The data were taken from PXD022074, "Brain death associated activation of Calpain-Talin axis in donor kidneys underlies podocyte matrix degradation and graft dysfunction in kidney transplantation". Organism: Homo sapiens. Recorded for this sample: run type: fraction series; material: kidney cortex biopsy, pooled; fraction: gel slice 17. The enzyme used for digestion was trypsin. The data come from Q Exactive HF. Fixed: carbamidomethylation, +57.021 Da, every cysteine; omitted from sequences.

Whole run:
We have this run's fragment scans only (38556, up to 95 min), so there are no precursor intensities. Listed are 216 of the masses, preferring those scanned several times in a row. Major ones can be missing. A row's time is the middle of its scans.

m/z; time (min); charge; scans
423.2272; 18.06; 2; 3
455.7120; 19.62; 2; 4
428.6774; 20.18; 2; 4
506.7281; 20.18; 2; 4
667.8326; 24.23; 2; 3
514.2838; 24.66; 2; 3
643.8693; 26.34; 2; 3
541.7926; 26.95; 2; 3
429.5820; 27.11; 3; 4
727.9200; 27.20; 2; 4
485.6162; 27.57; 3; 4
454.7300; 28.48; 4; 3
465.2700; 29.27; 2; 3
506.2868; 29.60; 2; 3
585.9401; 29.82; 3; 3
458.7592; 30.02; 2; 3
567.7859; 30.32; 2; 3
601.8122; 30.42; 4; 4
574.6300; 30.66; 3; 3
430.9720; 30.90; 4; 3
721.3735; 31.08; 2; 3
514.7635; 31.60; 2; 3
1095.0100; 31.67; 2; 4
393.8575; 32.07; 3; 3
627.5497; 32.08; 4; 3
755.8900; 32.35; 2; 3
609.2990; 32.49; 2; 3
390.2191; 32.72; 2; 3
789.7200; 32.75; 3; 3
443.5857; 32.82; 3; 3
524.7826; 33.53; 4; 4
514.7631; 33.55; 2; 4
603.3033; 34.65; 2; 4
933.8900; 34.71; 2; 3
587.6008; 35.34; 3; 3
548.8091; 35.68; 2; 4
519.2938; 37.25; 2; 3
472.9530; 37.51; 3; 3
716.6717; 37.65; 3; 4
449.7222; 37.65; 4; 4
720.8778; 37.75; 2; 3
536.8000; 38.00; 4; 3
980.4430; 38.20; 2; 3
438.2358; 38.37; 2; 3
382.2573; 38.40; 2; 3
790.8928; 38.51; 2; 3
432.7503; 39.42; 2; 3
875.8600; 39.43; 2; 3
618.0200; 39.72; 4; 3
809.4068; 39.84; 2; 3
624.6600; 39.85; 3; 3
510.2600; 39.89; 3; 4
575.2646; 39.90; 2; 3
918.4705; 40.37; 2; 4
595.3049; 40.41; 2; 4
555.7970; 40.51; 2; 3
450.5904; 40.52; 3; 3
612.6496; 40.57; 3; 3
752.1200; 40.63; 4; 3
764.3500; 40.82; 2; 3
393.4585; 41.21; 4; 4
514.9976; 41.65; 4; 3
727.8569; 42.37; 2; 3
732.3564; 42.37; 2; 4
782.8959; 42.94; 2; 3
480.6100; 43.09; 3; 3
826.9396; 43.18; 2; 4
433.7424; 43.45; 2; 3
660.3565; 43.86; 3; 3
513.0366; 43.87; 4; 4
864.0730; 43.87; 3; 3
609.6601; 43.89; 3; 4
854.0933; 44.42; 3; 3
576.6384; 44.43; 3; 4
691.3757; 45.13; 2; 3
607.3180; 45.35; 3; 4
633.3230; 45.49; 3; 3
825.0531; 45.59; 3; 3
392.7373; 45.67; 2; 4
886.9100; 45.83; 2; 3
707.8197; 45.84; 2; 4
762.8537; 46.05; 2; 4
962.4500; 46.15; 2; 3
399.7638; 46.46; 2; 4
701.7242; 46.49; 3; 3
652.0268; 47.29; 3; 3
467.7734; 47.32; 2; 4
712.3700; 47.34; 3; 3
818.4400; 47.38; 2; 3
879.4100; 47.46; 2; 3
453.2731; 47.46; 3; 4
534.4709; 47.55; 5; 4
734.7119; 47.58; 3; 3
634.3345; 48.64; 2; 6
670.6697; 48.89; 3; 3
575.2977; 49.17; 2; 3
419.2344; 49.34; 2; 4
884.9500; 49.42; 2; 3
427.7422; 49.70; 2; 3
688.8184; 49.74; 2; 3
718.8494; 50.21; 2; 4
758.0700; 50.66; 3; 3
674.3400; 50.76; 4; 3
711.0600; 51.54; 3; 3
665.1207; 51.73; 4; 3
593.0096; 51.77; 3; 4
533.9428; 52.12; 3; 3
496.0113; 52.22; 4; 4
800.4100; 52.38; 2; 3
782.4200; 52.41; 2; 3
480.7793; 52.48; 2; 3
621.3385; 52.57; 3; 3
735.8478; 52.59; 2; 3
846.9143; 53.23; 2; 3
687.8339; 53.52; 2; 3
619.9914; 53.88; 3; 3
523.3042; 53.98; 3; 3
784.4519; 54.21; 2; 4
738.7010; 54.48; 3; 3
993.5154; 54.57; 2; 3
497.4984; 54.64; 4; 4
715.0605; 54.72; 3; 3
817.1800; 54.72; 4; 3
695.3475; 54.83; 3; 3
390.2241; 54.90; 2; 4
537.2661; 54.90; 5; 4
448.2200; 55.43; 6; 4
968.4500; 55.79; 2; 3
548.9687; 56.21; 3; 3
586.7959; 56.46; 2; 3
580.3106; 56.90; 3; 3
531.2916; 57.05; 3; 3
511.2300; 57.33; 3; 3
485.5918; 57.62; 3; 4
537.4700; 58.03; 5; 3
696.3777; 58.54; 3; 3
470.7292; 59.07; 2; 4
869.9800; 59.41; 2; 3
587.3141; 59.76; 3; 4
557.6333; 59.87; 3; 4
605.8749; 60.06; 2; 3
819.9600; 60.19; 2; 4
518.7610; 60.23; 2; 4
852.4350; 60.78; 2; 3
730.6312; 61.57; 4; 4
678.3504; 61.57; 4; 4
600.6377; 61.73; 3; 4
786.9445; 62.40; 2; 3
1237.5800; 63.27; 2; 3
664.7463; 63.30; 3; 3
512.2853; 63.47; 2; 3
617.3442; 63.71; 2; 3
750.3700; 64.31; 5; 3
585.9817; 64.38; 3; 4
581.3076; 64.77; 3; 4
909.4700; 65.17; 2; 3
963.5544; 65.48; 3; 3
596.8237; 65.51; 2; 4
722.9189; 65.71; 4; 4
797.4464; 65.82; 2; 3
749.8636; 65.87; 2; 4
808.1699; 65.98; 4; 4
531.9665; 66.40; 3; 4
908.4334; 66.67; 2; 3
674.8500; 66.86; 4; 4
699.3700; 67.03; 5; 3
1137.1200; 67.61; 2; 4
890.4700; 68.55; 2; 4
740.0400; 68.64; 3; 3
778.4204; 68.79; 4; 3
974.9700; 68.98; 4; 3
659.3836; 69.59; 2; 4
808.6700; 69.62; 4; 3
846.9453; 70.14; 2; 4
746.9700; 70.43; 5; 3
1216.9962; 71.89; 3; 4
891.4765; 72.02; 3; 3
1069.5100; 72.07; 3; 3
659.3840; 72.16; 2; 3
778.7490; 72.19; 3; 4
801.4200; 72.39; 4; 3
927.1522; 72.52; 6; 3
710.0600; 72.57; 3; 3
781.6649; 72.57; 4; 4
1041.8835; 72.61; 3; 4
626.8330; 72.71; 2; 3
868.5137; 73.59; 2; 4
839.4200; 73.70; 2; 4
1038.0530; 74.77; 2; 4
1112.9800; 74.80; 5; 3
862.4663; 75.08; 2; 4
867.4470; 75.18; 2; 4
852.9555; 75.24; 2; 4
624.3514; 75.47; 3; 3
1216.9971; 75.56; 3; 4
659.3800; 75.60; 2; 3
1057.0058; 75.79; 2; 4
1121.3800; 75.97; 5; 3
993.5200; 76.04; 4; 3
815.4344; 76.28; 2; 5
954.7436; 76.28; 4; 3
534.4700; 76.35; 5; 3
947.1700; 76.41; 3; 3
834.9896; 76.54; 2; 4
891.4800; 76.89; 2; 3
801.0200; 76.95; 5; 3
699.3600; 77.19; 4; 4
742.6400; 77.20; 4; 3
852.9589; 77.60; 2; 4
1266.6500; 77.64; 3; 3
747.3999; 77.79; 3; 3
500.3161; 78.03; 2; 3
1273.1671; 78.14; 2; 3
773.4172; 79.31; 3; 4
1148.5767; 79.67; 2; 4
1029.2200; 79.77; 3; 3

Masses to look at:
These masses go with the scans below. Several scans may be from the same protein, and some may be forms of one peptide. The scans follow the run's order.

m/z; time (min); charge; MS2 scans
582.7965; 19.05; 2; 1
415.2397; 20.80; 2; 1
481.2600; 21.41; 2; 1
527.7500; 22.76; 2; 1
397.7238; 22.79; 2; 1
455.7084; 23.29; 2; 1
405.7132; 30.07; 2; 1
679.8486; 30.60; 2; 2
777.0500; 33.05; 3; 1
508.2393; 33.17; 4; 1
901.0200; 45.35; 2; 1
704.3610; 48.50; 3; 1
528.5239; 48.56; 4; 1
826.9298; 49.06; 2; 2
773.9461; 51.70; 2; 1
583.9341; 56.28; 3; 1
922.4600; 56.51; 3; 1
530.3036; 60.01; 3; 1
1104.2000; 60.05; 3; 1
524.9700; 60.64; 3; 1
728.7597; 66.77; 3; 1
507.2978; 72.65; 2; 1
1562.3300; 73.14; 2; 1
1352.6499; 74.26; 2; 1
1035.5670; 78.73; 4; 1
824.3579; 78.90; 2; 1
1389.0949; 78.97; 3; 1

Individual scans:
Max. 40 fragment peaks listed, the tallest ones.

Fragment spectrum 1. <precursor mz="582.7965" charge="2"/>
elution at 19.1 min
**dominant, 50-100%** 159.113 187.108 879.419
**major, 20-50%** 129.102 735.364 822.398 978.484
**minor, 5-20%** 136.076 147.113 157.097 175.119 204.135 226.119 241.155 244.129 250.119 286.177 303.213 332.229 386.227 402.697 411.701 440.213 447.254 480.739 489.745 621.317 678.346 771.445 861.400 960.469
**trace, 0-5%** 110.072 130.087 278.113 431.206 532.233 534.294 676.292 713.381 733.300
Peak identities: 147.113 is y1; 204.135 is y2; 332.229 is y3; 447.254 is y4; 534.294 is y5; 621.317 is y6; 678.346 is y7; 735.364 is y8; 822.398 is y9; 411.701 is y9++; 879.419 is y10; 440.213 is y10++; 978.484 is y11; 489.745 is y11++; 187.108 is b2; 286.177 is b3; 129.102 is y1-H2O; 130.087 is y1-NH3; 402.697 is y9-H2O++; 861.400 is y10-H2O; 431.206 is y10-H2O++; 960.469 is y11-H2O; 480.739 is y11-H2O++; 159.113 is a2; 157.097 is internal VG; 244.129 is internal DK
Peptide: SVVGSGGSSDKGK, 99%

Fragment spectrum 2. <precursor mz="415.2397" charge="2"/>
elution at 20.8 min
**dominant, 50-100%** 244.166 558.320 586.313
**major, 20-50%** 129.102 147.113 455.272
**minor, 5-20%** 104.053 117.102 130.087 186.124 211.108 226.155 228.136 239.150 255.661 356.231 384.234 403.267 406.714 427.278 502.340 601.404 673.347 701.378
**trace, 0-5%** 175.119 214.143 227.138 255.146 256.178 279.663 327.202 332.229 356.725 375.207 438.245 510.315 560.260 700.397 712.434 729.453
Peak identities: 147.113 is y1; 244.166 is y2; 375.207 is y3; 256.178 is b2; 384.234 is b3; 455.272 is b4; 586.313 is b5; 129.102 is y1-H2O; 130.087 is y1-NH3; 226.155 is y2-H2O; 227.138 is y2-NH3; 239.150 is b2-NH3; 438.245 is b4-NH3; 427.278 is a4; 558.320 is a5; 104.053 is imm. M
Peptide: VRQAMPK, 99%

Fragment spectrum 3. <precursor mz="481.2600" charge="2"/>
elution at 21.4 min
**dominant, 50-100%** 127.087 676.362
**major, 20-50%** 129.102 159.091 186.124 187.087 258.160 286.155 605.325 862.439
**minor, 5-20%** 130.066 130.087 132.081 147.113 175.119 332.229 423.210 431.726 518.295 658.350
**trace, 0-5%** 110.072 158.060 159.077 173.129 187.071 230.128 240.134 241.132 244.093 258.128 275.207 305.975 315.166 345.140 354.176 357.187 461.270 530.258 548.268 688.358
Peak identities: 147.113 is y1; 275.207 is y2; 332.229 is y3; 461.270 is y4; 518.295 is y5; 605.325 is y6; 676.362 is y7; 862.439 is y8; 431.726 is y8++; 286.155 is b2; 357.187 is b3; 129.102 is y1-H2O; 130.087 is y1-NH3; 658.350 is y7-H2O; 423.210 is y8-NH3++; 258.160 is a2; 159.077 is internal AS; 186.124 is internal GK; 187.071 is internal GE; 244.093 is internal GEG; 315.166 is internal EGK; 345.140 is internal ASGE; 159.091 is imm. W
Peptide: VWASGEGKK, 99%

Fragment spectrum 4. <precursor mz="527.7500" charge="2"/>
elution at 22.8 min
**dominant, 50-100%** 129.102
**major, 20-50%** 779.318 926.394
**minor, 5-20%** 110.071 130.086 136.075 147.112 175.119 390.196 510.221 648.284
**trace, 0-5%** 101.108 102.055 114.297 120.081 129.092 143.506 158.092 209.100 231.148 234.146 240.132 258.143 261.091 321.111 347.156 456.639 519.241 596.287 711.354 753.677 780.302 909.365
Peak identities: 147.112 is y1; 390.196 is y3; 519.241 is y4; 648.284 is y5; 779.318 is y6; 926.394 is y7; 129.102 is y1-H2O; 130.086 is y1-NH3; 258.143 is y2-H2O; 909.365 is y7-NH3; 101.108 is a1; 102.055 is imm. E; 120.081 is imm. F
Peptide: KFMEENEK, 99%

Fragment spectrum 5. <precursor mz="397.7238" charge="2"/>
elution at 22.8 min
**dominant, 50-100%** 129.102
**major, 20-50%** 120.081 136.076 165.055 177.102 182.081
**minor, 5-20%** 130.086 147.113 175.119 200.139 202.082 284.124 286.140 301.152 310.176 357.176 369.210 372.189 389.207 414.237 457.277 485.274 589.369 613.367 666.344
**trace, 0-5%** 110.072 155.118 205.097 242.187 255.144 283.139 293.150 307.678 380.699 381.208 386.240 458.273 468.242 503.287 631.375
Peak identities: 182.081 is y1; 310.176 is y2; 381.208 is y3; 666.344 is y6; 301.152 is b3; 414.237 is b4; 485.274 is b5; 613.367 is b6; 293.150 is y2-NH3; 283.139 is b3-H2O; 284.124 is b3-NH3; 468.242 is b5-NH3; 386.240 is a4; 457.277 is a5; 389.207 is parent-NH3++; 286.140 is internal GDI; 357.176 is internal GDIA; 136.076 is imm. Y
Peptide: KGDIAKY, 99%

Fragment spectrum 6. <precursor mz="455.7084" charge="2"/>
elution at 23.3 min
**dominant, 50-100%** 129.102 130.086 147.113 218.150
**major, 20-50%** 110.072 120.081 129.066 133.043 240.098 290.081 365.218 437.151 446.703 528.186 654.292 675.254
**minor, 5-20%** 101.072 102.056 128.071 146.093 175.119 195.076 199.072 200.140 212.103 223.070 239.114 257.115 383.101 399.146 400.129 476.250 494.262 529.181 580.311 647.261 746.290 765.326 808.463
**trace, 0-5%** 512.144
Peak identities: 147.113 is y1; 218.150 is y2; 365.218 is y3; 494.262 is y4; 654.292 is y5; 129.102 is y1-H2O; 130.086 is y1-NH3; 200.140 is y2-H2O; 476.250 is y4-H2O; 765.326 is y6-NH3; 239.114 is b2-H2O; 240.098 is b2-NH3; 399.146 is b3-H2O; 400.129 is b3-NH3; 528.186 is b4-H2O; 675.254 is b5-H2O; 746.290 is b6-H2O; 101.072 is a1; 446.703 is parent-H2O++; 290.081 is internal CE; 437.151 is internal CEF; 102.056 is imm. E; 120.081 is imm. F; 133.043 is imm. C(cam)
Peptide: QQCEFAK, 99%

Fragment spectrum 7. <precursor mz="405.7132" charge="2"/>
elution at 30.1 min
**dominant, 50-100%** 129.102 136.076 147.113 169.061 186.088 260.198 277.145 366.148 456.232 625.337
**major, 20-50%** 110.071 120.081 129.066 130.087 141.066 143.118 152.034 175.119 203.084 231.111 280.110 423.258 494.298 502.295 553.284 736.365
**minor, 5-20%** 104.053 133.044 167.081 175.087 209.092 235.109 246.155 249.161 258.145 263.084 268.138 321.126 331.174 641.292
Peak identities: 147.113 is y1; 260.198 is y2; 423.258 is y3; 494.298 is y4; 625.337 is y5; 186.088 is b2; 129.102 is y1-H2O; 130.087 is y1-NH3; 736.365 is y6-NH3; 169.061 is b2-NH3; 366.148 is internal MAY; 104.053 is imm. M; 136.076 is imm. Y
Peptide: GQMAYIK, 99%

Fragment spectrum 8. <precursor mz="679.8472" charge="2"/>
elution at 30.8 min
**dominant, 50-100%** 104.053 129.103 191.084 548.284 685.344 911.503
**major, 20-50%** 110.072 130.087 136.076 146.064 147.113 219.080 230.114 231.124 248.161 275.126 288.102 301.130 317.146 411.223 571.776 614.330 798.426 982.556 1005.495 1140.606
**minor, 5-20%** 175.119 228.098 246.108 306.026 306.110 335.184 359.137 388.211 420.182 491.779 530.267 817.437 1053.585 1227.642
Peak identities: 147.113 is y1; 248.161 is y2; 411.223 is y3; 548.284 is y4; 685.344 is y5; 798.426 is y6; 911.503 is y7; 982.556 is y8; 491.779 is y8++; 1053.585 is y9; 1140.606 is y10; 1227.642 is y11; 614.330 is y11++; 219.080 is b2; 306.110 is b3; 129.103 is y1-H2O; 130.087 is y1-NH3; 530.267 is y4-H2O; 288.102 is b3-H2O; 359.137 is b4-H2O; 191.084 is a2; 228.098 is internal SSA-H2O; 230.114 is internal SAA; 246.108 is internal SSA; 275.126 is internal HH; 301.130 is internal HY; 317.146 is internal SSAA; 388.211 is internal IHH; 104.053 is imm. M; 110.072 is imm. H; 136.076 is imm. Y
Peptide: MSSAALIHHYTK, 99%

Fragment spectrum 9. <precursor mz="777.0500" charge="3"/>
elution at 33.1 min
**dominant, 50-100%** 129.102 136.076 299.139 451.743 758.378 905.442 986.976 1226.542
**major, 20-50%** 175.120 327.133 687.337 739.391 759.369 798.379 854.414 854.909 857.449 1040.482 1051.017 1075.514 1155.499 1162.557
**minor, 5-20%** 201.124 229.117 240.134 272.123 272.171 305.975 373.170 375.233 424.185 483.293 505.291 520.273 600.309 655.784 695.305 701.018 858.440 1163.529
Peak identities: 175.120 is y1; 375.233 is y3; 451.743 is y7++; 798.379 is y13++; 854.909 is y14++; 905.442 is y15++; 986.976 is y16++; 1051.017 is y17++; 701.018 is y17+++; 229.117 is b2; 520.273 is b4; 600.309 is y5-H2O; 1162.557 is y9-H2O; 1163.529 is y9-NH3; 201.124 is a2; 136.076 is imm. Y
Peptide: VEKYTISQEAYDQRQDTVR, 90%
Probable second peptide in the scan: TSTTSSMVASAEQPR, 2+, precursor 776.87. Ions: 272.171 is y2; 687.337 is y6; 758.378 is y7; 857.449 is y8; 1075.514 is y10

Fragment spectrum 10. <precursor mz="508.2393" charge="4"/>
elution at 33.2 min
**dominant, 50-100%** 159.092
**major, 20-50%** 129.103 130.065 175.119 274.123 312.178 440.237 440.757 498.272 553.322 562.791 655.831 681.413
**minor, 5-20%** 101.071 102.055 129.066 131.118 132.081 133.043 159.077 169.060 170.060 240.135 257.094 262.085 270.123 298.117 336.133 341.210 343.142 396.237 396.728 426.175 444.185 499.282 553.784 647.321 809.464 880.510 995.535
Peak identities: 175.119 is y1; 312.178 is y2; 440.237 is y3; 553.322 is y4; 681.413 is y5; 341.210 is y5++; 809.464 is y6; 880.510 is y7; 440.757 is y7++; 995.535 is y8; 498.272 is y8++; 562.791 is y9++; 655.831 is y10++; 274.123 is b2; 396.728 is y6-NH3++; 553.784 is y9-H2O++; 647.321 is y10-NH3++; 159.077 is internal TG; 262.085 is internal CT; 426.175 is internal QWE-H2O; 444.185 is internal QWE; 101.071 is imm. Q; 102.055 is imm. E; 133.043 is imm. C(cam); 159.092 is imm. W
Peptide: LCCTGQWEDAQKLQHR, 99%

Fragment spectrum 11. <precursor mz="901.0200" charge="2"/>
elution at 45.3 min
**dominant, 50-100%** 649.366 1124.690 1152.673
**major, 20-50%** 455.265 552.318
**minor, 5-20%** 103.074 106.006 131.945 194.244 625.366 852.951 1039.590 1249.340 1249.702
Peak identities: 455.265 is y5; 552.318 is y6; 649.366 is y7; 1039.590 is b11; 1152.673 is b12; 625.366 is b13++
Peptide: VRPASTGGLSLLPPPPGGK, 60%; none of these, 40%

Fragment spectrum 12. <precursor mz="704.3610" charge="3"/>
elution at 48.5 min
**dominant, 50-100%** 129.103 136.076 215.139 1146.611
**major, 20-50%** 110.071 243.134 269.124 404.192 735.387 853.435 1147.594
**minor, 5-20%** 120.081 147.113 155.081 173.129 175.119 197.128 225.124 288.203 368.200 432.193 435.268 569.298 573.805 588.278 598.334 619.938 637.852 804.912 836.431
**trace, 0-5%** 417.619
Peak identities: 175.119 is y1; 288.203 is y2; 435.268 is y3; 598.334 is y4; 735.387 is y5; 368.200 is y5++; 836.431 is y6; 1146.611 is y9; 573.805 is y9++; 637.852 is y10++; 804.912 is y13++; 853.435 is y14++; 569.298 is y14+++; 243.134 is b2; 225.124 is b2-H2O; 215.139 is a2; 155.081 is internal PG; 269.124 is internal PGN; 110.071 is imm. H; 120.081 is imm. F; 136.076 is imm. Y
Peptide: ELYPGNYKPNVTHYFLR, 99%

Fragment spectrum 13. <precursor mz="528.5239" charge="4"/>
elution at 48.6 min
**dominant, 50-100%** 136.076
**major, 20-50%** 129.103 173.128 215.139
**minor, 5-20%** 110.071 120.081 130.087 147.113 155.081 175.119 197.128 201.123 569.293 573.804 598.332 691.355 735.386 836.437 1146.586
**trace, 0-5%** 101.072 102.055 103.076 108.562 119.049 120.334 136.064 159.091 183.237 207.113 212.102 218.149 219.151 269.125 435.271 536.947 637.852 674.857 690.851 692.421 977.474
The same neutral mass as scan 12, in a different charge state and at about the same time. Recurring here: scan 12's y3, y4, y5, y6, y9, y9++, y10++ and y14+++.
Peak identities: 175.119 is y1; 435.271 is y3; 598.332 is y4; 735.386 is y5; 836.437 is y6; 1146.586 is y9; 573.804 is y9++; 637.852 is y10++; 536.947 is y13+++; 569.293 is y14+++; 102.055 is a1; 215.139 is a2; 155.081 is internal PG; 173.128 is internal VT-CO; 201.123 is internal VT; 212.102 is internal PN; 269.125 is internal PGN; 110.071 is imm. H; 120.081 is imm. F; 136.076 is imm. Y
Peptide: ELYPGNYKPNVTHYFLR, 99%

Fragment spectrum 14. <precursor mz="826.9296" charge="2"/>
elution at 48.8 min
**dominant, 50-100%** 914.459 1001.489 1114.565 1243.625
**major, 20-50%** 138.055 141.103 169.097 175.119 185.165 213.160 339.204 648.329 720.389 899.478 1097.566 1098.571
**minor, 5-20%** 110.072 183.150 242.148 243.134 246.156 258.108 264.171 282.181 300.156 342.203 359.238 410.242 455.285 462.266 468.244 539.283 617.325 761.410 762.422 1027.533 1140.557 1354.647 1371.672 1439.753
Peak identities: 175.119 is y1; 359.238 is y3; 617.325 is y5; 914.459 is y8; 1001.489 is y9; 1114.565 is y10; 1243.625 is y11; 1371.672 is y12; 169.097 is b2; 282.181 is b3; 410.242 is b4; 539.283 is b5; 1354.647 is y12-NH3; 264.171 is b3-H2O; 141.103 is a2; 242.148 is internal LQ; 243.134 is internal EL; 258.108 is internal QE; 339.204 is internal PLQ; 468.244 is internal PLQE
Peptide: APLQELSPAEEEALR, 99%
Probable second peptide in the scan: LVLEVAQHLGESTVR, 2+, precursor 825.96. Ions: 213.160 is b2; 455.285 is b4; 462.266 is y4; 648.329 is y6; 761.410 is y7; 1097.566 is y10

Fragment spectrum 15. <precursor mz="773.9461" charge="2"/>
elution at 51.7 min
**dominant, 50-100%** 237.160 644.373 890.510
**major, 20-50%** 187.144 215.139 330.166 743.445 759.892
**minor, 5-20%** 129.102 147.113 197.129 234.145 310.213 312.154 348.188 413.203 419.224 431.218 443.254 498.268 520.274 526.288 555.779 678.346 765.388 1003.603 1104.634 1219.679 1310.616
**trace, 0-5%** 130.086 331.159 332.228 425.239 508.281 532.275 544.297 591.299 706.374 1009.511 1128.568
Peak identities: 147.113 is y1; 332.228 is y3; 644.373 is y6; 743.445 is y7; 890.510 is y8; 1003.603 is y9; 1104.634 is y10; 1219.679 is y11; 215.139 is b2; 443.254 is b4; 544.297 is b5; 129.102 is y1-H2O; 130.086 is y1-NH3; 197.129 is b2-H2O; 310.213 is b3-H2O; 425.239 is b4-H2O; 526.288 is b5-H2O; 187.144 is a2; 312.154 is internal TLD-H2O; 330.166 is internal TLD; 498.268 is internal PNTGK
Peptide: LTLDTIFVPNTGKK, 99%

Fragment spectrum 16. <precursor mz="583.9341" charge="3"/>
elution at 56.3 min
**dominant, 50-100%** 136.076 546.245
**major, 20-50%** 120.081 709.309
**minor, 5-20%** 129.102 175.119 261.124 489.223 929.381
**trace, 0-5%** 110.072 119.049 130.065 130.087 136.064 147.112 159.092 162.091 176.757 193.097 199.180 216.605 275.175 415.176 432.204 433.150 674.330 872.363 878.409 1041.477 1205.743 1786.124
Peak identities: 175.119 is y1; 432.204 is y3; 216.605 is y3++; 489.223 is y4; 546.245 is y5; 709.309 is y6; 872.363 is y7; 929.381 is y8; 674.330 is b5; 878.409 is b7; 1041.477 is b8; 415.176 is y3-NH3; 433.150 is internal MDW; 120.081 is imm. F; 136.076 is imm. Y; 159.092 is imm. W
Peptide: KIMDWFGYYGGPCR, 99%

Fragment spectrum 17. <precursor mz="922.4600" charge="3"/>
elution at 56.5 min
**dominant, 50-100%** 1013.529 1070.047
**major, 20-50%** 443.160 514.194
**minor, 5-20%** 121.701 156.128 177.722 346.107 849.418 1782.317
Peak identities: 1013.529 is y10; 849.418 is y16++; 1070.047 is y20++; 346.107 is b3; 443.160 is b4; 514.194 is b5
Peptide: [Acetyl]-MDGPAIITQVTNPKEDEGRLPGAGEK, 60%; none of these, 40%

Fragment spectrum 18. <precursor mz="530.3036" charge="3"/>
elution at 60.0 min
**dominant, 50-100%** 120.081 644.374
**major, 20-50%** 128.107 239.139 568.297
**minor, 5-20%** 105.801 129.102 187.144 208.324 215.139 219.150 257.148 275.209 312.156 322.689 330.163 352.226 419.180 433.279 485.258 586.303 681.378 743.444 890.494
Relative to scan 15, this peptide measures about 42.01 Da heavier. Recurring here: scan 15's y6, y7 and y8. Moved by the same mass: scan 15's b2 to 257.148, b4 to 485.258, b5 to 586.303.
Peak identities: 275.209 is y2; 433.279 is y4; 644.374 is y6; 322.689 is y6++; 743.444 is y7; 890.494 is y8; 257.148 is b2; 485.258 is b4; 586.303 is b5; 129.102 is y1-H2O; 239.139 is b2-H2O; 352.226 is b3-H2O; 568.297 is b5-H2O; 681.378 is b6-H2O; 128.107 is a1; 187.144 is internal TL-CO; 215.139 is internal TL; 312.156 is internal TLD-H2O; 330.163 is internal TLD; 120.081 is imm. F
Peptide: [Acetyl]-LTLDTIFVPNTGKK, 90%

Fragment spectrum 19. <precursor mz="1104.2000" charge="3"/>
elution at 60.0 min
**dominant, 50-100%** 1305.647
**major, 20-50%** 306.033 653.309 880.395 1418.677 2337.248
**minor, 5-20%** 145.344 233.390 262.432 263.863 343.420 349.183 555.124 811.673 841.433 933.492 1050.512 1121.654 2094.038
Peak identities: 349.183 is y3; 880.395 is y8; 1050.512 is y10; 1305.647 is y13; 653.309 is y13++; 1418.677 is b13
Peptide: LEDRTSGELFAQAPVDQFPGTAVESVTDSSR as its M+1 isotope, 55%; none of these, 45%

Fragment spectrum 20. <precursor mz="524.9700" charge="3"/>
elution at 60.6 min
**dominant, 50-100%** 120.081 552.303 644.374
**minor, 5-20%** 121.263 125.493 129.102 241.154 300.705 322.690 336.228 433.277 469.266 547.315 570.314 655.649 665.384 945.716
Peak identities: 433.277 is y4; 547.315 is y5; 644.374 is y6; 322.690 is y6++; 241.154 is b2; 469.266 is b4; 570.314 is b5; 129.102 is y1-H2O; 336.228 is b3-H2O; 552.303 is b5-H2O; 665.384 is b6-H2O; 120.081 is imm. F
Peptide: [Delta:H(2)C(2)]-LTLDTIFVPNTGKK, 40%; none of these, 60%

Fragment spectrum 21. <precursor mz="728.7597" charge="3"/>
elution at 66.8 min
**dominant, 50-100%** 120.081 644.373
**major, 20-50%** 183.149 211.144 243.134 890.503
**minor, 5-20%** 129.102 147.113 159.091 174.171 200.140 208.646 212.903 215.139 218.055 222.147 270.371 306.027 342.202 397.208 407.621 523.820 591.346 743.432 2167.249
Peak identities: 147.113 is y1; 644.373 is y6; 743.432 is y7; 890.503 is y8; 211.144 is b2; 397.208 is b4; 591.346 is b11++; 129.102 is y1-H2O; 183.149 is a2; 215.139 is internal LT; 120.081 is imm. F
Peptide: [Delta:H(2)C(2)]-LAEGLKLTLDTIFVPNTGKK, 35%; none of these, 65%

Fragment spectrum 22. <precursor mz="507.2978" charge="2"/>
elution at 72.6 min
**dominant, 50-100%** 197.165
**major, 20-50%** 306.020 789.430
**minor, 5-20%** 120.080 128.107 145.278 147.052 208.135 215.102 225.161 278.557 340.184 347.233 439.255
Peak identities: 347.233 is y3; 789.430 is y7; 225.161 is b2; 340.184 is b3; 439.255 is b4; 197.165 is a2; 215.102 is internal VD
Peptide: [Delta:H(2)C(2)]-VVDVLDSIK, 80%; none of these, 20%

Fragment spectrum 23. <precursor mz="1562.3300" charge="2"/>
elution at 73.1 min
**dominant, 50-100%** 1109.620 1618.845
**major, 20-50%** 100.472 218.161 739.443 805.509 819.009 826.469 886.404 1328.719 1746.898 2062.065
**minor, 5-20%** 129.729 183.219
Peak identities: 739.443 is y7; 826.469 is y8; 1109.620 is y11; 2062.065 is y20
Peptide: GLTTVFSGIGQPAFQPDSPLPSVSPALSPVR as its M+1 isotope, 55%; none of these, 45%

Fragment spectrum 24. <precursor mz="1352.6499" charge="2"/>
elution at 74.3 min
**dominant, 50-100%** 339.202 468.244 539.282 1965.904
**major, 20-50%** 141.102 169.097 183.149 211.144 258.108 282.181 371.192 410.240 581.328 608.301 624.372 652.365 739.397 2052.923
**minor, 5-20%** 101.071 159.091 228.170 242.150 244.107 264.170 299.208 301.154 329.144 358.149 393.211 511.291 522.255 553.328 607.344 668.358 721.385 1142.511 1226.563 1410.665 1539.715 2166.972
Relative to scan 14, this peptide measures about 1051.44 Da heavier. The peaks in common include that scan's b2, b3, b4 and b5. Moved by the same mass: that scan's y1 to 1226.563 (y10 here), y3 to 1410.665 (y12 here), y8 to 1965.904 (y17 here), y9 to 2052.923 (y18 here).
Peak identities: 1226.563 is y10; 1410.665 is y12; 1539.715 is y13; 1965.904 is y17; 2052.923 is y18; 169.097 is b2; 282.181 is b3; 410.240 is b4; 539.282 is b5; 652.365 is b6; 739.397 is b7; 264.170 is b3-H2O; 393.211 is b4-NH3; 522.255 is b5-NH3; 721.385 is b7-H2O; 141.102 is a2; 624.372 is a6; 183.149 is internal PL-CO; 211.144 is internal PL; 242.150 is internal LQ; 244.107 is internal GW; 258.108 is internal QE; 339.202 is internal PLQ; 358.149 is internal NGW; 371.192 is internal LQE; 468.244 is internal PLQE; 581.328 is internal PLQEL; 668.358 is internal PLQELS; 101.071 is imm. Q; 159.091 is imm. W
Peptide: APLQELSPAEEEALRMDFTSNGWL, 90%

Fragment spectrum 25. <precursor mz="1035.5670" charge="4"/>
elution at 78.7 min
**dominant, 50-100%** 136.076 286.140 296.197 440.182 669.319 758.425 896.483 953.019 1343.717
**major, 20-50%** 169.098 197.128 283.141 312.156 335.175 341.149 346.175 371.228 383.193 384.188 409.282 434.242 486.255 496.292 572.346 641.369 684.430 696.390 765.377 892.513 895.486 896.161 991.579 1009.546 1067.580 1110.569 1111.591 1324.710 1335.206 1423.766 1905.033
Peak identities: 335.175 is y3; 434.242 is y4; 758.425 is y7; 895.486 is y8; 1110.569 is y10; 1324.710 is y12; 1423.766 is y13; 1905.033 is y18; 953.019 is y18++; 1009.546 is y19++; 1343.717 is y26++; 896.161 is y26+++; 286.140 is b3; 486.255 is b5; 696.390 is b7; 892.513 is b9; 991.579 is b10; 1335.206 is y26-NH3++; 169.098 is internal PA; 197.128 is internal PV; 283.141 is internal PAN; 296.197 is internal PVV; 312.156 is internal PVD; 371.228 is internal AVVT; 383.193 is internal PVDA; 384.188 is internal PANT; 409.282 is internal IPVV; 572.346 is internal PVVLY; 136.076 is imm. Y
Peptide: VADLSPIPVVLYSVPANTGLDLPVDAVVTLSQHPNIVGMK, 90%

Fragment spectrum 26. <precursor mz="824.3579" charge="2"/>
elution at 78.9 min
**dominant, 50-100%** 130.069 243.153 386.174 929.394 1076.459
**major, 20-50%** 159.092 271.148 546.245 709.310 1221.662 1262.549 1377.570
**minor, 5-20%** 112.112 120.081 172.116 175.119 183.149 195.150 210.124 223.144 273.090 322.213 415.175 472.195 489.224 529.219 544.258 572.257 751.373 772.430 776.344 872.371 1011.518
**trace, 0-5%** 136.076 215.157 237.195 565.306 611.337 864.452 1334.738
Relative to scan 16, this peptide measures about 102.08 Da lighter. The peaks in common include scan 16's y1, y4, y5, y6, y7 and y8. Shifted by that mass: scan 16's b5 to 572.257 (b4 here), b7 to 776.344 (b6 here).
Peak identities: 175.119 is y1; 489.224 is y4; 546.245 is y5; 709.310 is y6; 872.371 is y7; 929.394 is y8; 1076.459 is y9; 1262.549 is y10; 1377.570 is y11; 271.148 is b2; 386.174 is b3; 572.257 is b4; 776.344 is b6; 415.175 is y3-NH3; 472.195 is y4-NH3; 529.219 is y5-NH3; 112.112 is a1; 243.153 is a2; 544.258 is a4; 120.081 is imm. F; 136.076 is imm. Y; 159.092 is imm. W
Peptide: [Delta:H(2)C(2)]-IMDWFGYYGGPCR, 90%

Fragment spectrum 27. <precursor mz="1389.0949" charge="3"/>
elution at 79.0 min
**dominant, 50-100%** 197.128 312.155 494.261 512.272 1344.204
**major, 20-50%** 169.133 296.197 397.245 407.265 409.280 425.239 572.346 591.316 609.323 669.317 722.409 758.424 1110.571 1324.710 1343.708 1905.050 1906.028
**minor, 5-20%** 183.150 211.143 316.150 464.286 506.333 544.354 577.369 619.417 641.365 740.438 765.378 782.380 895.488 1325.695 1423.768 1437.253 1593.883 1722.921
Peak identities: 758.424 is y7; 895.488 is y8; 1110.571 is y10; 1324.710 is y12; 1423.768 is y13; 1593.883 is y15; 1905.050 is y18; 1343.708 is y26++; 197.128 is b2; 312.155 is b3; 425.239 is b4; 512.272 is b5; 609.323 is b6; 722.409 is b7; 494.261 is b5-H2O; 591.316 is b6-H2O; 169.133 is a2; 397.245 is a4; 183.150 is internal PI-CO; 211.143 is internal PI; 296.197 is internal PVV; 316.150 is internal DLS; 407.265 is internal PIPV; 409.280 is internal IPVV; 506.333 is internal PIPVV; 572.346 is internal PVVLY; 619.417 is internal PIPVVL; 1344.204 is y26++ iso1
Peptide: [Delta:H(2)C(2)]-VADLSPIPVVLYSVPANTGLDLPVDAVVTLSQHPNIVGMK, 40%; none of these, 60%

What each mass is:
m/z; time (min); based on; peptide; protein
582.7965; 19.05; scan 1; SVVGSGGSSDKGK; SIRT3
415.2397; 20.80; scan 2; VRQAMPK; HOGA1
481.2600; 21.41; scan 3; VWASGEGKK; HOGA1
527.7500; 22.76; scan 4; KFMEENEK; BCAP29
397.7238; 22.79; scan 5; KGDIAKY; ESPN
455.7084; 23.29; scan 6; QQCEFAK; NECAP2
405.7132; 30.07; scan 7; GQMAYIK; NECAP2
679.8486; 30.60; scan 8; MSSAALIHHYTK; HOGA1
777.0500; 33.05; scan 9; VEKYTISQEAYDQRQDTVR; TBCB
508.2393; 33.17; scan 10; LCCTGQWEDAQKLQHR; HOGA1
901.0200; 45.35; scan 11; VRPASTGGLSLLPPPPGGK (uncertain); NECAP2, if the peptide is right
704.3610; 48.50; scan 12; ELYPGNYKPNVTHYFLR; SIRT3
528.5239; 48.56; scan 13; ELYPGNYKPNVTHYFLR; SIRT3
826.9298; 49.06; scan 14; APLQELSPAEEEALR; HOGA1
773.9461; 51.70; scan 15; LTLDTIFVPNTGKK; VDAC3
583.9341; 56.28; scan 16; KIMDWFGYYGGPCR; HOGA1
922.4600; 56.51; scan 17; [Acetyl]-MDGPAIITQVTNPKEDEGRLPGAGEK (uncertain); CTDSPL, if the peptide is right
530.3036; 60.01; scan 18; [Acetyl]-LTLDTIFVPNTGKK; VDAC3
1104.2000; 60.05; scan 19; LEDRTSGELFAQAPVDQFPGTAVESVTDSSR as its M+1 isotope (uncertain); NECAP2, if the peptide is right
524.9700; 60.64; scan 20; [Delta:H(2)C(2)]-LTLDTIFVPNTGKK (only a guess); VDAC3, if the peptide is right
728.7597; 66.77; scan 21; [Delta:H(2)C(2)]-LAEGLKLTLDTIFVPNTGKK (only a guess); VDAC3, if the peptide is right
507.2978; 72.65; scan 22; [Delta:H(2)C(2)]-VVDVLDSIK (uncertain); CA2, if the peptide is right
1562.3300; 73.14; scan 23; GLTTVFSGIGQPAFQPDSPLPSVSPALSPVR as its M+1 isotope (uncertain); ESPN, if the peptide is right
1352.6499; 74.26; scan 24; APLQELSPAEEEALRMDFTSNGWL; HOGA1
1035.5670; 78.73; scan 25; VADLSPIPVVLYSVPANTGLDLPVDAVVTLSQHPNIVGMK; HOGA1
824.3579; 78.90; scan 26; [Delta:H(2)C(2)]-IMDWFGYYGGPCR; HOGA1
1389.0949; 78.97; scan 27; [Delta:H(2)C(2)]-VADLSPIPVVLYSVPANTGLDLPVDAVVTLSQHPNIVGMK (only a guess); HOGA1, if the peptide is right

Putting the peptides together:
- Scans 1, 12 and 13: 2 peptides of NAD-dependent protein deacetylase sirtuin-3, mitochondrial (SIRT3, Q9NTG7). These scans cover residues 110-122 and 198-214 of its 399 residues.
- Scans 2, 3, 8, 10, 14, 16, 24, 25 and 26: 9 peptides of 4-hydroxy-2-oxoglutarate aldolase, mitochondrial (HOGA1, Q86XE5). These scans cover residues 24-32, 96-102, 145-196, 256-271 and 290-327 of its 327 residues. Scan 27 may belong here too.
- Scans 6 and 7: 2 peptides of Adaptin ear-binding coat-associated protein 2 (NECAP2, Q9NVZ3). These scans cover residues 52-58 and 131-137 of its 263 residues. Scans 11 and 19 may belong here too.